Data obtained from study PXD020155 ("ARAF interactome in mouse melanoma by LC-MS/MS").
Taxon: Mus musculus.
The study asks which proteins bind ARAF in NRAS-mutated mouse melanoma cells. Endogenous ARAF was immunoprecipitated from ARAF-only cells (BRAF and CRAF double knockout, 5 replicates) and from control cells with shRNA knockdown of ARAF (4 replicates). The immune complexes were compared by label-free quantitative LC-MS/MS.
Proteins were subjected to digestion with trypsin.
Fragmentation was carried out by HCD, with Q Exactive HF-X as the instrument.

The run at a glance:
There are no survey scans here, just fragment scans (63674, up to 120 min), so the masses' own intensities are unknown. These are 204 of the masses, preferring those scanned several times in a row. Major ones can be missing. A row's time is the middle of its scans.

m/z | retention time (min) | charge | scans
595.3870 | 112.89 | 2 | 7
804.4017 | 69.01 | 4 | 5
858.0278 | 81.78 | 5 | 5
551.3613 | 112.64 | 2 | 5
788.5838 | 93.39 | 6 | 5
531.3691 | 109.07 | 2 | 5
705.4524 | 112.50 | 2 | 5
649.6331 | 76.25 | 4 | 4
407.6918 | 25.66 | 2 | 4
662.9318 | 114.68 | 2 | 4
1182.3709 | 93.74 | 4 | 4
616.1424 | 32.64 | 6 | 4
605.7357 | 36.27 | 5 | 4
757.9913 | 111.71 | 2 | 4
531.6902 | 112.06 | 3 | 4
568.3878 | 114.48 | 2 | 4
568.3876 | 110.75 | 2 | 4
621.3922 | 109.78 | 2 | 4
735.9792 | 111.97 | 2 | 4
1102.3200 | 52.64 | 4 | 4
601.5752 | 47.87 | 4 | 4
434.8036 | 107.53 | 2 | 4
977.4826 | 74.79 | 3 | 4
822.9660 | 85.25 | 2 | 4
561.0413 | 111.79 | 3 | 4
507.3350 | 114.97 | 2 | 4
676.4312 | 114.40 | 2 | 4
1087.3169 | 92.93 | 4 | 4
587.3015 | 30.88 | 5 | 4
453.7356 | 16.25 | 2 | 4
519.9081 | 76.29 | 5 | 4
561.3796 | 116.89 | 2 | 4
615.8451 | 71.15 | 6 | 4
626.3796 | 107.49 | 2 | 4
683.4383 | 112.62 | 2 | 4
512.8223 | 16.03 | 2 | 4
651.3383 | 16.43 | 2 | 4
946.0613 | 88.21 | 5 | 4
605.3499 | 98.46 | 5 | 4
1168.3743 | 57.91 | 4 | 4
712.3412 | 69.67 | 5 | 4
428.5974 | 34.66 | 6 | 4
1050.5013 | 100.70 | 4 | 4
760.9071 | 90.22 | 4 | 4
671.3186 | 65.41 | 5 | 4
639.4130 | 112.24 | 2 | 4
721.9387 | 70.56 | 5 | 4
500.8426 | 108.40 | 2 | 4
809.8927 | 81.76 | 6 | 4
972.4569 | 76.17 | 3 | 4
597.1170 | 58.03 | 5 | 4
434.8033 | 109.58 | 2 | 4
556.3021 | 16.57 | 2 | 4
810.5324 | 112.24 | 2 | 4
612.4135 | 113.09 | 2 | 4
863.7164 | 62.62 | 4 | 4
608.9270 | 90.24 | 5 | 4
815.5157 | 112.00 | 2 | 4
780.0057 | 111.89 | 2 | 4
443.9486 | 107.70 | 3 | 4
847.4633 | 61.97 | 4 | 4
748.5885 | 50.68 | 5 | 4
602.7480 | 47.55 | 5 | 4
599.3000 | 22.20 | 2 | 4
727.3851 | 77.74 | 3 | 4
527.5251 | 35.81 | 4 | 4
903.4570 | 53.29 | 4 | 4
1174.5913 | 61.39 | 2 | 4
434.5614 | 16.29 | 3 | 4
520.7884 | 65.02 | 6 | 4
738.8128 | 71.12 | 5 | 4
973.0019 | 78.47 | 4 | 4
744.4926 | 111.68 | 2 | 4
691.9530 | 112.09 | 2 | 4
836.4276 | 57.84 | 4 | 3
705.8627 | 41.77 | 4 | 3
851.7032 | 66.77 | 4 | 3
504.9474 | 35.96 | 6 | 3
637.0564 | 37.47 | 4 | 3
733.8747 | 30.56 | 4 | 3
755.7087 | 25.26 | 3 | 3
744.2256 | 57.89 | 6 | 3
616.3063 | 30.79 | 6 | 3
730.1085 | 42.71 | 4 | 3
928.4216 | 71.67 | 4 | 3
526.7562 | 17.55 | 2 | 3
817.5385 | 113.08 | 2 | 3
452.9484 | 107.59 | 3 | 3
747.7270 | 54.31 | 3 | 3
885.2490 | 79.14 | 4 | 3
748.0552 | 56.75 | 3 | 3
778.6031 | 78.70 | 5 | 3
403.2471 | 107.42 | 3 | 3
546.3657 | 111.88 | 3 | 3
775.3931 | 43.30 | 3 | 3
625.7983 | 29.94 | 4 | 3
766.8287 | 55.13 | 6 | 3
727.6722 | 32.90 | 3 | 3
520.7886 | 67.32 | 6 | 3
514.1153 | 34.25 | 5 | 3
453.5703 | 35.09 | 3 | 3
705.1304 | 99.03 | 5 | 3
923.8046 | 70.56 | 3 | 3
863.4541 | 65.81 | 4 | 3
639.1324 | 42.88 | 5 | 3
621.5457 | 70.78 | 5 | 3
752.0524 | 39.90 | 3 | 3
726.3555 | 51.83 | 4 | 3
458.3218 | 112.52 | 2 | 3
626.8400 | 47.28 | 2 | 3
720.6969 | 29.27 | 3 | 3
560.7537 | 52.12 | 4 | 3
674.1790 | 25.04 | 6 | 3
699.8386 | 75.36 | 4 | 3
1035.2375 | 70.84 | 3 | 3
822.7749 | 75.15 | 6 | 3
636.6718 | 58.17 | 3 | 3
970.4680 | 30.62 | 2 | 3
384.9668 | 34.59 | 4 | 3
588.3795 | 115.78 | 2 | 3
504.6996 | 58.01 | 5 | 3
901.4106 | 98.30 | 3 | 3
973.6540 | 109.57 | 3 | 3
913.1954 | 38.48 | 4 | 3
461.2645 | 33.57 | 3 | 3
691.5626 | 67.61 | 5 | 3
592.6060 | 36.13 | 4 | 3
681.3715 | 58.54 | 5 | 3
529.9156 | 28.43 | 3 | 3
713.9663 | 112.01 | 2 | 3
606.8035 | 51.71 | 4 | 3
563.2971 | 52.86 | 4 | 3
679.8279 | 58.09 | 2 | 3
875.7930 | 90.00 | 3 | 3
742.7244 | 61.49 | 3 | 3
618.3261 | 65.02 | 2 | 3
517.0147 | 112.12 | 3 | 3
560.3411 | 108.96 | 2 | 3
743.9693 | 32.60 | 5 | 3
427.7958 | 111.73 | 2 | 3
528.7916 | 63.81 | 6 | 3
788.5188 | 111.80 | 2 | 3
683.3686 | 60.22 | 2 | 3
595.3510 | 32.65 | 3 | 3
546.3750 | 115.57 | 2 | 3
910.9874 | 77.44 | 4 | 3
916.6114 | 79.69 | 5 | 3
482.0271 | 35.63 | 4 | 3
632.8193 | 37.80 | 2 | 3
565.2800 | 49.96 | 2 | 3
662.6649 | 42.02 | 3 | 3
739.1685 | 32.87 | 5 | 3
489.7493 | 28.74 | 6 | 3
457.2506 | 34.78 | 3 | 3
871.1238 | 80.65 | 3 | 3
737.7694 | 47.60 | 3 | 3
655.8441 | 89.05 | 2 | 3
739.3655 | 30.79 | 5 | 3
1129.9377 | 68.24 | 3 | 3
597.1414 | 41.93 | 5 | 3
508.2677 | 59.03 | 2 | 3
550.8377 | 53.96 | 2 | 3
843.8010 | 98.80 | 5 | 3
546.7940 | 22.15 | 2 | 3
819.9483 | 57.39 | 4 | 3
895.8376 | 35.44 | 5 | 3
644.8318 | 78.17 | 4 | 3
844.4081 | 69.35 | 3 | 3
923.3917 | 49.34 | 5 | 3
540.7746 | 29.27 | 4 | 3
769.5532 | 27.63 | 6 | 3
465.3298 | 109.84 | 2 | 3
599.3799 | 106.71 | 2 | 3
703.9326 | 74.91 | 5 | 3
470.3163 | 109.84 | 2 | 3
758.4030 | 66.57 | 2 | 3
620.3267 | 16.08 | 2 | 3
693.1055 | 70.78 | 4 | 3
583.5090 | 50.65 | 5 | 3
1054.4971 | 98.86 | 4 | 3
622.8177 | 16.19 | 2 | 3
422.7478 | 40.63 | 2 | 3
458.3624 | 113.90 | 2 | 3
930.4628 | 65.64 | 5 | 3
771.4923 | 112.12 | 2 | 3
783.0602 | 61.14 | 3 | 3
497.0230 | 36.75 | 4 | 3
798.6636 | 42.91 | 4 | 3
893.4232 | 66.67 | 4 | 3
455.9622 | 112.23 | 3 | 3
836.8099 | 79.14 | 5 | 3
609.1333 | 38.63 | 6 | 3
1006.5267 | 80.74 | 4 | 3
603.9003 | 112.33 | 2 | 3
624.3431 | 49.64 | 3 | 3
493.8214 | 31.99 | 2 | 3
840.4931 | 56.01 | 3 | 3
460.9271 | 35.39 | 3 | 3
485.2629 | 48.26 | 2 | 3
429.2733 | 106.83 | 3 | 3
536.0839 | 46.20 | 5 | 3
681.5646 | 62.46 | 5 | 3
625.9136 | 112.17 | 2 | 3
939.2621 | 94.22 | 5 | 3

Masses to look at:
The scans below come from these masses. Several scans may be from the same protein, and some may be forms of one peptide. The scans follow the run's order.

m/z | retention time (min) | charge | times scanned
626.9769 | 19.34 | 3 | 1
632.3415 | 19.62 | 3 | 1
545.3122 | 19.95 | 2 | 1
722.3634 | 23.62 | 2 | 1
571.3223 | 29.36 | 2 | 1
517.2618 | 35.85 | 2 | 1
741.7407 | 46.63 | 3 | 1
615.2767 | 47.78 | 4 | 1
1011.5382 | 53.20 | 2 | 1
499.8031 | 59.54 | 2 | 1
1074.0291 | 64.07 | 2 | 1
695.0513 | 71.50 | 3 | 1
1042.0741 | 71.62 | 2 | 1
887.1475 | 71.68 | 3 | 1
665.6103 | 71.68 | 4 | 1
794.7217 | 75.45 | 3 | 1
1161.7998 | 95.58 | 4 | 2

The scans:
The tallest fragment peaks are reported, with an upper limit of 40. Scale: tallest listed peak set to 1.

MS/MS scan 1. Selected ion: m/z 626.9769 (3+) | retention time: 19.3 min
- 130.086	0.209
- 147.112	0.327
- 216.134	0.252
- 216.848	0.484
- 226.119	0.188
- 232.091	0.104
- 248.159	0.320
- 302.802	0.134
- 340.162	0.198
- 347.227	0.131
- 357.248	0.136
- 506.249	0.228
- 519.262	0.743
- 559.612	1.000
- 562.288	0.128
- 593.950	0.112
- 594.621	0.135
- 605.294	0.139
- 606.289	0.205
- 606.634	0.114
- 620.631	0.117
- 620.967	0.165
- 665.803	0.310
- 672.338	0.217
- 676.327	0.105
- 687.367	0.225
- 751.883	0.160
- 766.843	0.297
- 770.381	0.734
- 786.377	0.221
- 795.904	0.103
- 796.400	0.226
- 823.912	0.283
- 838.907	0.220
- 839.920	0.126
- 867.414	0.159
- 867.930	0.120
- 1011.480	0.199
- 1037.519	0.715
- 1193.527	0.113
Putative IDs:
  TTHGSALRTSGSSSSDVTK (90%)
From: Cytospin-B (Specc1, Q5SXY1)
Peaks accounted for: 130.086 -> y1-NH3 | 147.112 -> y1 | 232.091 -> int(SGS) | 248.159 -> y2 | 340.162 -> b3 | 347.227 -> y3 | 559.612 -> y17^3 | 606.289 -> y12^2 | 620.967 -> parent-H2O^3 | 766.843 -> b16^2 | 770.381 -> y16^2 | 838.907 -> y17^2 | 867.414 -> y9

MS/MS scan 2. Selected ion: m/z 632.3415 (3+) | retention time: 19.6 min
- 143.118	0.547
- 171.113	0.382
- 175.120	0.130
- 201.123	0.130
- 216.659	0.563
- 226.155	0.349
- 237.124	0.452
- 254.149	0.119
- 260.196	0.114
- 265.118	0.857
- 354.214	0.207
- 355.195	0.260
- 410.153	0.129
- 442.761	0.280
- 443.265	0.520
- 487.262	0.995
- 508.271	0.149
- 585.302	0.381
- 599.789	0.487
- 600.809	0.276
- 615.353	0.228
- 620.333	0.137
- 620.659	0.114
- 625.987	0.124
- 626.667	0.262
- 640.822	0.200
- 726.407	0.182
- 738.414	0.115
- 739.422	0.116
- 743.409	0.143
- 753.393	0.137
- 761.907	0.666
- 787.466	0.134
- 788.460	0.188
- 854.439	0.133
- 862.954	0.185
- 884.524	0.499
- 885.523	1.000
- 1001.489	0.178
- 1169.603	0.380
Putative IDs:
  AVTTPKQPAGSNQKPQSR (90%)
From: Nucleolar and coiled-body phosphoprotein 1 (Nolc1, E9Q5C9)
Peaks accounted for: 143.118 -> a2 | 171.113 -> b2 | 175.120 -> y1 | 201.123 -> int(VT) | 226.155 -> int(PK) | 254.149 -> b3-H2O | 354.214 -> int(PKQ) | 355.195 -> b4-H2O | 487.262 -> y4 | 585.302 -> y11^2 | 615.353 -> y5 | 626.667 -> parent-NH3^3 | 640.822 -> b13^2 | 726.407 -> b7 | 743.409 -> y6 | 753.393 -> b15^2 | 761.907 -> y14^2 | 854.439 -> y16-NH3^2 | 862.954 -> y16^2 | 1169.603 -> y11

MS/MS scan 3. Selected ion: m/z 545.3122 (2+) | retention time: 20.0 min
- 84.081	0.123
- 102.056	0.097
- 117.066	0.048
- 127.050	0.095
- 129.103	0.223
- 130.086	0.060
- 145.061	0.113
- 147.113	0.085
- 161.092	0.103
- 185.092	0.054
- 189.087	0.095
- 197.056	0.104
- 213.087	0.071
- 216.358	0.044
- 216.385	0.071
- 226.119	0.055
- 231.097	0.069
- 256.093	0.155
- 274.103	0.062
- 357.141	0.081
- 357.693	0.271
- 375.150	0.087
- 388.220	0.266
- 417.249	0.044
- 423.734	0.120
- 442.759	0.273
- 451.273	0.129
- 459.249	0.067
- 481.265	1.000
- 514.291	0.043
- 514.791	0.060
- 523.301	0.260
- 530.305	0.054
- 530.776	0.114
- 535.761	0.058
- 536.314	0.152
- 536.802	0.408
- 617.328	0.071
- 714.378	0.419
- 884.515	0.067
Putative IDs:
  TSPTFRRPK (90%)
From: Large ribosomal subunit protein uL23 (Rpl23a, P62751)
Peaks accounted for: 84.081 -> K-NH3 immonium | 129.103 -> y1-H2O | 130.086 -> y1-NH3 | 147.113 -> y1 | 161.092 -> a2 | 189.087 -> b2 | 423.734 -> b7^2 | 442.759 -> y7-NH3^2 | 451.273 -> y7^2 | 536.314 -> parent-H2O^2 | 536.802 -> parent-NH3^2 | 884.515 -> y7-NH3
Further peaks fit a co-eluting peptide: GSETPGATPGSK, 2+, precursor 544.77. Ions: 145.061 -> b2 | 274.103 -> b3 | 375.150 -> b4 | 388.220 -> y4 | 617.328 -> y7 | 714.378 -> y8

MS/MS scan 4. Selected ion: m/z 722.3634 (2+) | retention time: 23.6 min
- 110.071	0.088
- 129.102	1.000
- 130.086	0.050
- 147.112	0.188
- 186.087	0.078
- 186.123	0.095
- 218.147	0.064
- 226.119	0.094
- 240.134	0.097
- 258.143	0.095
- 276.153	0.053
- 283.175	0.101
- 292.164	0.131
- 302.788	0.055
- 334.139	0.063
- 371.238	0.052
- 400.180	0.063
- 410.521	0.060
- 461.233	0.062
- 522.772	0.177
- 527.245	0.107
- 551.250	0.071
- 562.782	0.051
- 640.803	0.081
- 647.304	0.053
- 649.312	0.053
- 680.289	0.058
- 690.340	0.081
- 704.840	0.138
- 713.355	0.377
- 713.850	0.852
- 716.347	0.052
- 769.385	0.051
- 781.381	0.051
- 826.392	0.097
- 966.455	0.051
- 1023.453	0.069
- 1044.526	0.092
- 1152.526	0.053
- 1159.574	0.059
Putative IDs:
  QGVDQRLGEGQEK (99%)
From: Perilipin-3 (Plin3, Q9DBG5)
Peaks accounted for: 129.102 -> y1-H2O | 130.086 -> y1-NH3 | 147.112 -> y1 | 186.087 -> b2 | 258.143 -> y2-H2O | 276.153 -> y2 | 400.180 -> b4 | 461.233 -> y4 | 522.772 -> y9^2 | 640.803 -> b12-NH3^2 | 647.304 -> y6 | 649.312 -> b12^2 | 713.355 -> parent-H2O^2 | 713.850 -> parent-NH3^2 | 966.455 -> b9-NH3 | 1044.526 -> y9 | 1159.574 -> y10

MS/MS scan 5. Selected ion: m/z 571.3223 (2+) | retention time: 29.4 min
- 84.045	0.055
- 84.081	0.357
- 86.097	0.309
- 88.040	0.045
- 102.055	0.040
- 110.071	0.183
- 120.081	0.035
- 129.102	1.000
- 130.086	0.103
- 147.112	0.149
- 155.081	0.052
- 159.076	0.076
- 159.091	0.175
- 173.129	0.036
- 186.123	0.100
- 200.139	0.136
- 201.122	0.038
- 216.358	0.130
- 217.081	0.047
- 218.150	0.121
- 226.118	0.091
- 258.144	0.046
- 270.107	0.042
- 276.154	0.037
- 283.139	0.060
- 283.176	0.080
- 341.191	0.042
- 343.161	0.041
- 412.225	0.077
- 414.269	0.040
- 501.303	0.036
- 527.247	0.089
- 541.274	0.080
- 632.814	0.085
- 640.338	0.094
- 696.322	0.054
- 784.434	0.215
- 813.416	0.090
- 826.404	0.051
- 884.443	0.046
Putative IDs:
  SAAKPWSPVAK (99%)
From: Cytospin-B (Specc1, Q5SXY1)
Peaks accounted for: 84.081 -> K-NH3 immonium | 129.102 -> y1-H2O | 130.086 -> y1-NH3 | 147.112 -> y1 | 159.076 -> b2 | 159.091 -> W immonium | 200.139 -> y2-H2O | 201.122 -> y2-NH3 | 218.150 -> y2 | 414.269 -> y4 | 501.303 -> y5 | 784.434 -> y7
Further peaks fit a co-eluting peptide: IVRASNGDAWVEAHGK, 3+, precursor 570.63. Ions: 341.191 -> y3 | 541.274 -> y5 | 640.338 -> y6 | 813.416 -> b8

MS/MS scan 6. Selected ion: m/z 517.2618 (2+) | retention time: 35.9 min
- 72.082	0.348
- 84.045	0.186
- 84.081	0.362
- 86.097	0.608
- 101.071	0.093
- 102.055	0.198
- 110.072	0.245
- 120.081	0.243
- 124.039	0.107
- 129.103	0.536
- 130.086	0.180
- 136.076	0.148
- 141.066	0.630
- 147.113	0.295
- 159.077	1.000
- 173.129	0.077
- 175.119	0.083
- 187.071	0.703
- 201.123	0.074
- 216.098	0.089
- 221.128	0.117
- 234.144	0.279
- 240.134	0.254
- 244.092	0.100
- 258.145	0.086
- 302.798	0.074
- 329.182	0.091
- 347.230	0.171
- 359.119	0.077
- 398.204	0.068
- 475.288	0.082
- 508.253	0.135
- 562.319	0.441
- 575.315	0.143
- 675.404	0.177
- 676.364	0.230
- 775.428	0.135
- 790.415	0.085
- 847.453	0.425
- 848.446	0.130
Putative IDs:
  GEGDLSQLSK (99%)
From: Spliceosome-associated protein CWC15 homolog (Cwc15, Q9JHS9)
Peaks accounted for: 84.045 -> E-H2O immonium | 84.081 -> K-NH3 immonium | 86.097 -> L/I immonium | 101.071 -> Q immonium | 102.055 -> E immonium | 129.103 -> y1-H2O | 130.086 -> y1-NH3 | 147.113 -> y1 | 159.077 -> a2 | 173.129 -> int(LS-CO) | 187.071 -> b2 | 201.123 -> int(LS) | 216.098 -> a3 | 234.144 -> y2 | 244.092 -> b3 | 329.182 -> int(LSQ) | 347.230 -> y3 | 359.119 -> b4 | 475.288 -> y4 | 508.253 -> parent-H2O^2 | 562.319 -> y5 | 675.404 -> y6 | 847.453 -> y8

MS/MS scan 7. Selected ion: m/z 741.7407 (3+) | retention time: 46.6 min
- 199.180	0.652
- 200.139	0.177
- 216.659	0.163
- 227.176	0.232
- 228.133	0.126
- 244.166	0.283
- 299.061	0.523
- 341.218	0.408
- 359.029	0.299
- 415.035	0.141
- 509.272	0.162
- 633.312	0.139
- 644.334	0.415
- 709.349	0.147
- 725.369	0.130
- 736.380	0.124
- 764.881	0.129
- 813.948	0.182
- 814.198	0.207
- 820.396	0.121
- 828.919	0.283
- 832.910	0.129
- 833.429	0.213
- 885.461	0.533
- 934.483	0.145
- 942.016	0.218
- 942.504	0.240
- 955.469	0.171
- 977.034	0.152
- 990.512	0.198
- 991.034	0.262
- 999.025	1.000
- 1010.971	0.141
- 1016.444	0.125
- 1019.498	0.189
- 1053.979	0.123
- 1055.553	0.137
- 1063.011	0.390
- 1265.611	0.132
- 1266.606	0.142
Putative IDs:
  LINLLQERVKNEEPSAQGGK (90%)
From: Cytospin-B (Specc1, Q5SXY1)
Peaks accounted for: 199.180 -> a2 | 200.139 -> int(IN-CO) | 227.176 -> b2 | 228.133 -> int(IN) | 341.218 -> b3 | 644.334 -> y7 | 828.919 -> y15^2 | 885.461 -> y16^2 | 990.512 -> y18-NH3^2 | 999.025 -> y18^2

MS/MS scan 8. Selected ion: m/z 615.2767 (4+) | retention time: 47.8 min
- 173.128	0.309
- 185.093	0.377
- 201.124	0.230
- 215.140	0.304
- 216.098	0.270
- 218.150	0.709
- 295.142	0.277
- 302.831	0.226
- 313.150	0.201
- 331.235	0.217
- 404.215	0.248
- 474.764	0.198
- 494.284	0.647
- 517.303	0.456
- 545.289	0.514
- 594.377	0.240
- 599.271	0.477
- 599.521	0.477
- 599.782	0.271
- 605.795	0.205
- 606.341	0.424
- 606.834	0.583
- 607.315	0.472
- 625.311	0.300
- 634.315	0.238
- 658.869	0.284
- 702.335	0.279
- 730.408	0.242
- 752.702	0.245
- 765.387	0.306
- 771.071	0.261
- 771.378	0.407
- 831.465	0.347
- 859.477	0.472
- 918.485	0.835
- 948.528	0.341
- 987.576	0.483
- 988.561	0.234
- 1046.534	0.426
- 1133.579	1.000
Putative IDs: not identified

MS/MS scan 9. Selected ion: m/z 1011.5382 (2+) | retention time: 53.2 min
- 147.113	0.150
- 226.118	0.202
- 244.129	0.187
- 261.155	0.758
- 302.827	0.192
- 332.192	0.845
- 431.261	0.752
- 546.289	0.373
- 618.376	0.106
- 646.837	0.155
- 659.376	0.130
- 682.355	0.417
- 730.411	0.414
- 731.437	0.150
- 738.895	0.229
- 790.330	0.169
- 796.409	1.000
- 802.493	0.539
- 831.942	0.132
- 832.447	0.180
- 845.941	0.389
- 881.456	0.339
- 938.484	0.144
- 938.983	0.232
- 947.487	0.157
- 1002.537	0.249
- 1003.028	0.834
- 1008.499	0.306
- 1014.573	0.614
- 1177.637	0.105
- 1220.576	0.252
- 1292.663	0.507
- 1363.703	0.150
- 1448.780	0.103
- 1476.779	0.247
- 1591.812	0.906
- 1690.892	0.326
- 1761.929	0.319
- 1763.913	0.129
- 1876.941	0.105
Putative IDs:
  KAYVRLAPDYDALDVANK (99%)
From: Large ribosomal subunit protein uL23 (Rpl23a, P62751)
Peaks accounted for: 147.113 -> y1 | 244.129 -> y2-NH3 | 261.155 -> y2 | 332.192 -> y3 | 431.261 -> y4 | 546.289 -> y5 | 618.376 -> b5 | 646.837 -> b11^2 | 659.376 -> y6 | 682.355 -> b12^2 | 730.411 -> y7 | 738.895 -> b13^2 | 796.409 -> b14^2 | 802.493 -> b7 | 845.941 -> b15^2 | 881.456 -> b16^2 | 938.484 -> b17^2 | 938.983 -> y17-NH3^2 | 947.487 -> y17^2 | 1002.537 -> parent-H2O^2 | 1003.028 -> parent-NH3^2 | 1008.499 -> y9 | 1014.573 -> b9 | 1177.637 -> b10 | 1220.576 -> y11 | 1292.663 -> b11 | 1363.703 -> b12 | 1448.780 -> a13 | 1476.779 -> b13 | 1591.812 -> b14 | 1690.892 -> b15 | 1761.929 -> b16 | 1876.941 -> y17-NH3

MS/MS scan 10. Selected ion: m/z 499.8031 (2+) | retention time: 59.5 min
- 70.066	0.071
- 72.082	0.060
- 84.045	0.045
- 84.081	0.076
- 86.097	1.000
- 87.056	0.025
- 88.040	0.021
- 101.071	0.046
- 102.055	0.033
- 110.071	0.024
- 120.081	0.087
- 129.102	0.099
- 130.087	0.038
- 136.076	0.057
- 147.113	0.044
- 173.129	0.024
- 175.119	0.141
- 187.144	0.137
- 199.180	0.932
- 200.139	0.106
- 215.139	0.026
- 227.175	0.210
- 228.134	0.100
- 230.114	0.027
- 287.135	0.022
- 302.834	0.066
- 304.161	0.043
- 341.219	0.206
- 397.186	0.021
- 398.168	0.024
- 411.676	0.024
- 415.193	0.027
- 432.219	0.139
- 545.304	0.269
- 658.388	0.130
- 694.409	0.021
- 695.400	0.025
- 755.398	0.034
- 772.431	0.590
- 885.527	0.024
Putative IDs:
  LINLLQER (99%)
From: Cytospin-B (Specc1, Q5SXY1)
Peaks accounted for: 84.045 -> E-H2O immonium | 86.097 -> L/I immonium | 87.056 -> N immonium | 101.071 -> Q immonium | 102.055 -> E immonium | 175.119 -> y1 | 199.180 -> a2 | 200.139 -> int(IN-CO) | 227.175 -> b2 | 228.134 -> int(IN) | 287.135 -> y2-NH3 | 304.161 -> y2 | 341.219 -> b3 | 415.193 -> y3-NH3 | 432.219 -> y3 | 545.304 -> y4 | 658.388 -> y5 | 755.398 -> y6-NH3 | 772.431 -> y6

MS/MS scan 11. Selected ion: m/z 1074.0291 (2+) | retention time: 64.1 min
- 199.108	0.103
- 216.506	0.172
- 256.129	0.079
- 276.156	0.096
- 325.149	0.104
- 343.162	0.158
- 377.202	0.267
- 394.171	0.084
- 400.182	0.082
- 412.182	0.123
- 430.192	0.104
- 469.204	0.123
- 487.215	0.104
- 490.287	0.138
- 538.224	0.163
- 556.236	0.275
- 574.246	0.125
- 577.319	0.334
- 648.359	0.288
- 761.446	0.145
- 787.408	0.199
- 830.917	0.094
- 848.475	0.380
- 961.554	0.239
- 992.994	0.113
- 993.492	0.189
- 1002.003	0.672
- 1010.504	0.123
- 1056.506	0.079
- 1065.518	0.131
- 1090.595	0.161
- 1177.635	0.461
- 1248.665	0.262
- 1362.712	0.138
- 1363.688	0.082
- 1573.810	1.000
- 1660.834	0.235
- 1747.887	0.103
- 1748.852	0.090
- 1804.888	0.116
Putative IDs:
  GSPTGSSPNNASELSLASLTEK (99%)
From: Cytospin-B (Specc1, Q5SXY1)
Peaks accounted for: 199.108 -> int(PT) | 256.129 -> int(PTG) | 276.156 -> y2 | 325.149 -> b4-H2O | 343.162 -> b4 | 377.202 -> y3 | 400.182 -> b5 | 430.192 -> int(PTGSS) | 469.204 -> b6-H2O | 487.215 -> b6 | 490.287 -> y4 | 556.236 -> b7-H2O | 574.246 -> b7 | 577.319 -> y5 | 648.359 -> y6 | 761.446 -> y7 | 787.408 -> y15^2 | 830.917 -> y16^2 | 848.475 -> y8 | 961.554 -> y9 | 992.994 -> y20-H2O^2 | 993.492 -> y20-NH3^2 | 1002.003 -> y20^2 | 1065.518 -> parent-NH3^2 | 1090.595 -> y10 | 1177.635 -> y11 | 1248.665 -> y12 | 1362.712 -> y13 | 1573.810 -> y15 | 1660.834 -> y16 | 1747.887 -> y17 | 1804.888 -> y18

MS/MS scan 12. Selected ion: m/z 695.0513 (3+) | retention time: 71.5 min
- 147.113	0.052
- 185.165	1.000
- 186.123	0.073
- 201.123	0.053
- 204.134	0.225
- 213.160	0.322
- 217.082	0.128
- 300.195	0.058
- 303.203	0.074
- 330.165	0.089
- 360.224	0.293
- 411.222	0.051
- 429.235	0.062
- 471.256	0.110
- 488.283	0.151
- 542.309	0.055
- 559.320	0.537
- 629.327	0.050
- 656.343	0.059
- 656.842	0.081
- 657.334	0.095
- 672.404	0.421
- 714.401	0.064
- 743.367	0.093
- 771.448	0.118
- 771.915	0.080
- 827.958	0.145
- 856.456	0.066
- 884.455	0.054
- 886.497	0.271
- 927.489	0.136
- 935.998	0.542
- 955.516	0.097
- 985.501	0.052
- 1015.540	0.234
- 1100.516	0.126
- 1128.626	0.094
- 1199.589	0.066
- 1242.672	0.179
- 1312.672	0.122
Putative IDs:
  VISELNGKNIEDVIAQGVGK (99%)
From: Large ribosomal subunit protein P2 (Rplp2, P99027)
Peaks accounted for: 147.113 -> y1 | 185.165 -> a2 | 186.123 -> y2-H2O | 201.123 -> int(IS) | 204.134 -> y2 | 213.160 -> b2 | 217.082 -> int(SE) | 300.195 -> b3 | 303.203 -> y3 | 330.165 -> int(ISE) | 360.224 -> y4 | 411.222 -> b4-H2O | 429.235 -> b4 | 471.256 -> y5-NH3 | 488.283 -> y5 | 559.320 -> y6 | 656.842 -> b12^2 | 672.404 -> y7 | 714.401 -> y14^2 | 827.958 -> y16^2 | 886.497 -> y9 | 927.489 -> y18-NH3^2 | 935.998 -> y18^2 | 955.516 -> b9 | 1015.540 -> y10 | 1128.626 -> y11 | 1242.672 -> y12 | 1312.672 -> b12

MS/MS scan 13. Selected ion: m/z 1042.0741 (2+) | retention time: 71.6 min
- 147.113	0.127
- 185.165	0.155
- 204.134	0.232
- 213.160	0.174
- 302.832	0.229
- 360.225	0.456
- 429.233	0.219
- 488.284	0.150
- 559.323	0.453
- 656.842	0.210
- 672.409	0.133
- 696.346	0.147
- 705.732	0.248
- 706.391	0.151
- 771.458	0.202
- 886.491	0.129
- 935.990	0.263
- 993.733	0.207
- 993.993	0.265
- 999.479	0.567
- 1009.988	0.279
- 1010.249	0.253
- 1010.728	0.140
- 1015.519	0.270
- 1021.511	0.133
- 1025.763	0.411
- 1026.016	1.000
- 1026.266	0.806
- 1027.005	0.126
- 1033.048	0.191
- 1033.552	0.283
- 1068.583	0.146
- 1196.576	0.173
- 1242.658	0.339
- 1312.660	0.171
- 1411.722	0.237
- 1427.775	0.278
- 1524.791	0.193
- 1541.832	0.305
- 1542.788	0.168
The same neutral mass as scan 12, at another charge and at about the same time. Shared peaks include scan 12's y2, y4, y5, y6, y7, y9, y12 and y18^2.
Putative IDs:
  VISELNGKNIEDVIAQGVGK (99%)
From: Large ribosomal subunit protein P2 (Rplp2, P99027)
Peaks accounted for: 147.113 -> y1 | 185.165 -> a2 | 204.134 -> y2 | 213.160 -> b2 | 360.225 -> y4 | 429.233 -> b4 | 488.284 -> y5 | 559.323 -> y6 | 656.842 -> b12^2 | 672.409 -> y7 | 696.346 -> b7-NH3 | 771.458 -> y8 | 886.491 -> y9 | 935.990 -> y18^2 | 1033.048 -> parent-H2O^2 | 1033.552 -> parent-NH3^2 | 1068.583 -> b10 | 1242.658 -> y12 | 1312.660 -> b12 | 1411.722 -> b13 | 1427.775 -> y14 | 1524.791 -> y15-NH3 | 1541.832 -> y15

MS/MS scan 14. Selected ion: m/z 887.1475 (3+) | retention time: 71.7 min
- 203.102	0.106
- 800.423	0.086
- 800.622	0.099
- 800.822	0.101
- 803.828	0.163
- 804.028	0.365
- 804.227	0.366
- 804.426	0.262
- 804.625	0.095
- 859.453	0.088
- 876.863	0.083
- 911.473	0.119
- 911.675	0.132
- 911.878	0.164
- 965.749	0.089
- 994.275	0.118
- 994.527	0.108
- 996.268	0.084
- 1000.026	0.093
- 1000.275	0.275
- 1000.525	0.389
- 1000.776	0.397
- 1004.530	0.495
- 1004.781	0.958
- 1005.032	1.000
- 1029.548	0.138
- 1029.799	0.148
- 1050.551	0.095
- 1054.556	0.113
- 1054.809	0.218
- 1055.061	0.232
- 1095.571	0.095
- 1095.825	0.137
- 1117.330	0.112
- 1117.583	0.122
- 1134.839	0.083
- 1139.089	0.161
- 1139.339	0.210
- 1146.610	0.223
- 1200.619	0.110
Putative IDs:
  ETVATRVTGAVDVTLGAVQNSVDKTK (60%)
From: Perilipin-3 (Plin3, Q9DBG5), if the peptide is right
Peaks accounted for: 203.102 -> a2 | 1000.525 -> y9-H2O | 1146.610 -> y11 | 1200.619 -> b12

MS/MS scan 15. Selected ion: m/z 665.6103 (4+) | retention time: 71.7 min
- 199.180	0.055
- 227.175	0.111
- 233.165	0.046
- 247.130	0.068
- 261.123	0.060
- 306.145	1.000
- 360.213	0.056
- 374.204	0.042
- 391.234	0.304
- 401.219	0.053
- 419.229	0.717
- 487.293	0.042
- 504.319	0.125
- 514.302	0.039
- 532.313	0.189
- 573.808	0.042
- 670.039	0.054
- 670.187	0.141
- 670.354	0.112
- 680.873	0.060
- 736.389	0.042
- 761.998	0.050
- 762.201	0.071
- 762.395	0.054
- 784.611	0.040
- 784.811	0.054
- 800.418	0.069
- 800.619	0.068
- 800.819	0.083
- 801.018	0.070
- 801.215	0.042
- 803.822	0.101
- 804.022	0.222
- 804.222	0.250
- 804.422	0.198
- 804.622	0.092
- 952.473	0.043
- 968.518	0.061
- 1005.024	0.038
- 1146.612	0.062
Putative IDs:
  ETVATRVTGAVDVTLGAVQNSVDKTK (60%)
From: Perilipin-3 (Plin3, Q9DBG5), if the peptide is right
Peaks accounted for: 573.808 -> y11^2 | 680.873 -> y13^2 | 968.518 -> b10-H2O | 1146.612 -> y11

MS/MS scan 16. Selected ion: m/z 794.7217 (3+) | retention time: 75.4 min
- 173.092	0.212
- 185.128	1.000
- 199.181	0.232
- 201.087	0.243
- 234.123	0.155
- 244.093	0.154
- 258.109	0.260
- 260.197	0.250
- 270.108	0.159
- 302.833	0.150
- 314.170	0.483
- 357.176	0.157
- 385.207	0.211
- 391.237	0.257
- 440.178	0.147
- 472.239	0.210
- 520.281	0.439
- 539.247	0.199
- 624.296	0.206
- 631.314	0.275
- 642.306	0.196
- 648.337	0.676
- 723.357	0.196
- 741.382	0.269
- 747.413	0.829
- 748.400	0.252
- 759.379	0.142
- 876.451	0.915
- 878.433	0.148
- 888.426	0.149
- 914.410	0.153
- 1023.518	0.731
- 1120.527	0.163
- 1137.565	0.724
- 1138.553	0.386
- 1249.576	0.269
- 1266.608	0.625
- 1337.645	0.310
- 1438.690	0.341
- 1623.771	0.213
Putative IDs:
  AIEASSTVGQTAENFEVQEMLK (99%)
From: Cytospin-B (Specc1, Q5SXY1)
Peaks accounted for: 173.092 -> int(TA) | 185.128 -> b2 | 201.087 -> int(EA) | 244.093 -> int(EN) | 258.109 -> int(QE) | 260.197 -> y2 | 314.170 -> b3 | 357.176 -> int(EVQ) | 385.207 -> b4 | 391.237 -> y3 | 472.239 -> b5 | 520.281 -> y4 | 631.314 -> y5-NH3 | 642.306 -> b7-H2O | 648.337 -> y5 | 741.382 -> b8-H2O | 747.413 -> y6 | 759.379 -> b8 | 876.451 -> y7 | 1023.518 -> y8 | 1120.527 -> y9-NH3 | 1137.565 -> y9 | 1249.576 -> y10-NH3 | 1266.608 -> y10 | 1337.645 -> y11 | 1438.690 -> y12 | 1623.771 -> y14

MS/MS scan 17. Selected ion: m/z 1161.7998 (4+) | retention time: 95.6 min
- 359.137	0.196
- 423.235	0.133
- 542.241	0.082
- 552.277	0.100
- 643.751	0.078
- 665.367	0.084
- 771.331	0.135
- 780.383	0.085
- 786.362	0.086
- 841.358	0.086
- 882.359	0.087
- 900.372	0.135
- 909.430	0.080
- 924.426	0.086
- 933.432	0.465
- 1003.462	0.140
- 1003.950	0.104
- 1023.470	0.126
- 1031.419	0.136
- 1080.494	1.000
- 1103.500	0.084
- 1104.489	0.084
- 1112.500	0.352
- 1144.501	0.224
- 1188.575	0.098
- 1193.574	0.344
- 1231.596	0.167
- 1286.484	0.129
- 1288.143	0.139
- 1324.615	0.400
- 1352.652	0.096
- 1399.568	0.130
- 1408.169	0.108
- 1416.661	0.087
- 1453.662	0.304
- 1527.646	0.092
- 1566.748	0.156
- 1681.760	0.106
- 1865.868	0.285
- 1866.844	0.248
Putative IDs:
  MEENQHSTAEELQATLQELSDQQQMVQELTAENEKLVDEK (60%)
From: Cytospin-B (Specc1, Q5SXY1), if the peptide is right
Peaks accounted for: 552.277 -> y9^2 | 643.751 -> b11^2 | 841.358 -> b15-H2O^2 | 1231.596 -> y21^2 | 1286.484 -> b11 | 1288.143 -> y22^2 | 1352.652 -> y23^2 | 1399.568 -> b12 | 1408.169 -> y24-NH3^2 | 1416.661 -> y24^2 | 1527.646 -> b13

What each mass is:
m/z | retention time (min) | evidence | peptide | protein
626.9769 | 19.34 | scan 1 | TTHGSALRTSGSSSSDVTK | Specc1
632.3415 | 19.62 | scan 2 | AVTTPKQPAGSNQKPQSR | Nolc1
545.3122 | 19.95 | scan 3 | TSPTFRRPK | Rpl23a
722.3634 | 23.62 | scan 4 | QGVDQRLGEGQEK | Plin3
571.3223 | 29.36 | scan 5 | SAAKPWSPVAK | Specc1
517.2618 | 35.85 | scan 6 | GEGDLSQLSK | Cwc15
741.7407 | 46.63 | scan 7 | LINLLQERVKNEEPSAQGGK | Specc1
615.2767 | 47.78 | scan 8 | not assigned | -
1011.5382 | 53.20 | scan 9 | KAYVRLAPDYDALDVANK | Rpl23a
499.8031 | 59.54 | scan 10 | LINLLQER | Specc1
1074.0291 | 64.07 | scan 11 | GSPTGSSPNNASELSLASLTEK | Specc1
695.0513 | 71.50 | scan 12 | VISELNGKNIEDVIAQGVGK | Rplp2
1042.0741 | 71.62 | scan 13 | VISELNGKNIEDVIAQGVGK | Rplp2
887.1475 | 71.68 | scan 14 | ETVATRVTGAVDVTLGAVQNSVDKTK (uncertain) | Plin3, if the peptide is right
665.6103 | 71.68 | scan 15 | ETVATRVTGAVDVTLGAVQNSVDKTK (uncertain) | Plin3, if the peptide is right
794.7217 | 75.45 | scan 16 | AIEASSTVGQTAENFEVQEMLK | Specc1
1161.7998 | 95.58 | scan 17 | MEENQHSTAEELQATLQELSDQQQMVQELTAENEKLVDEK (uncertain) | Specc1, if the peptide is right

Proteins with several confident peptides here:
- Scans 1, 5, 7, 10, 11 and 16: 6 peptides of Cytospin-B (Specc1, Q5SXY1). These scans cover residues 3-13, 302-320, 354-375, 442-461 and 564-585 of its 1067 residues. Scan 17 may belong here too.
- Scans 3 and 9: 2 peptides of Large ribosomal subunit protein uL23 (Rpl23a, P62751). These scans cover residues 42-50 and 135-152 of its 156 residues.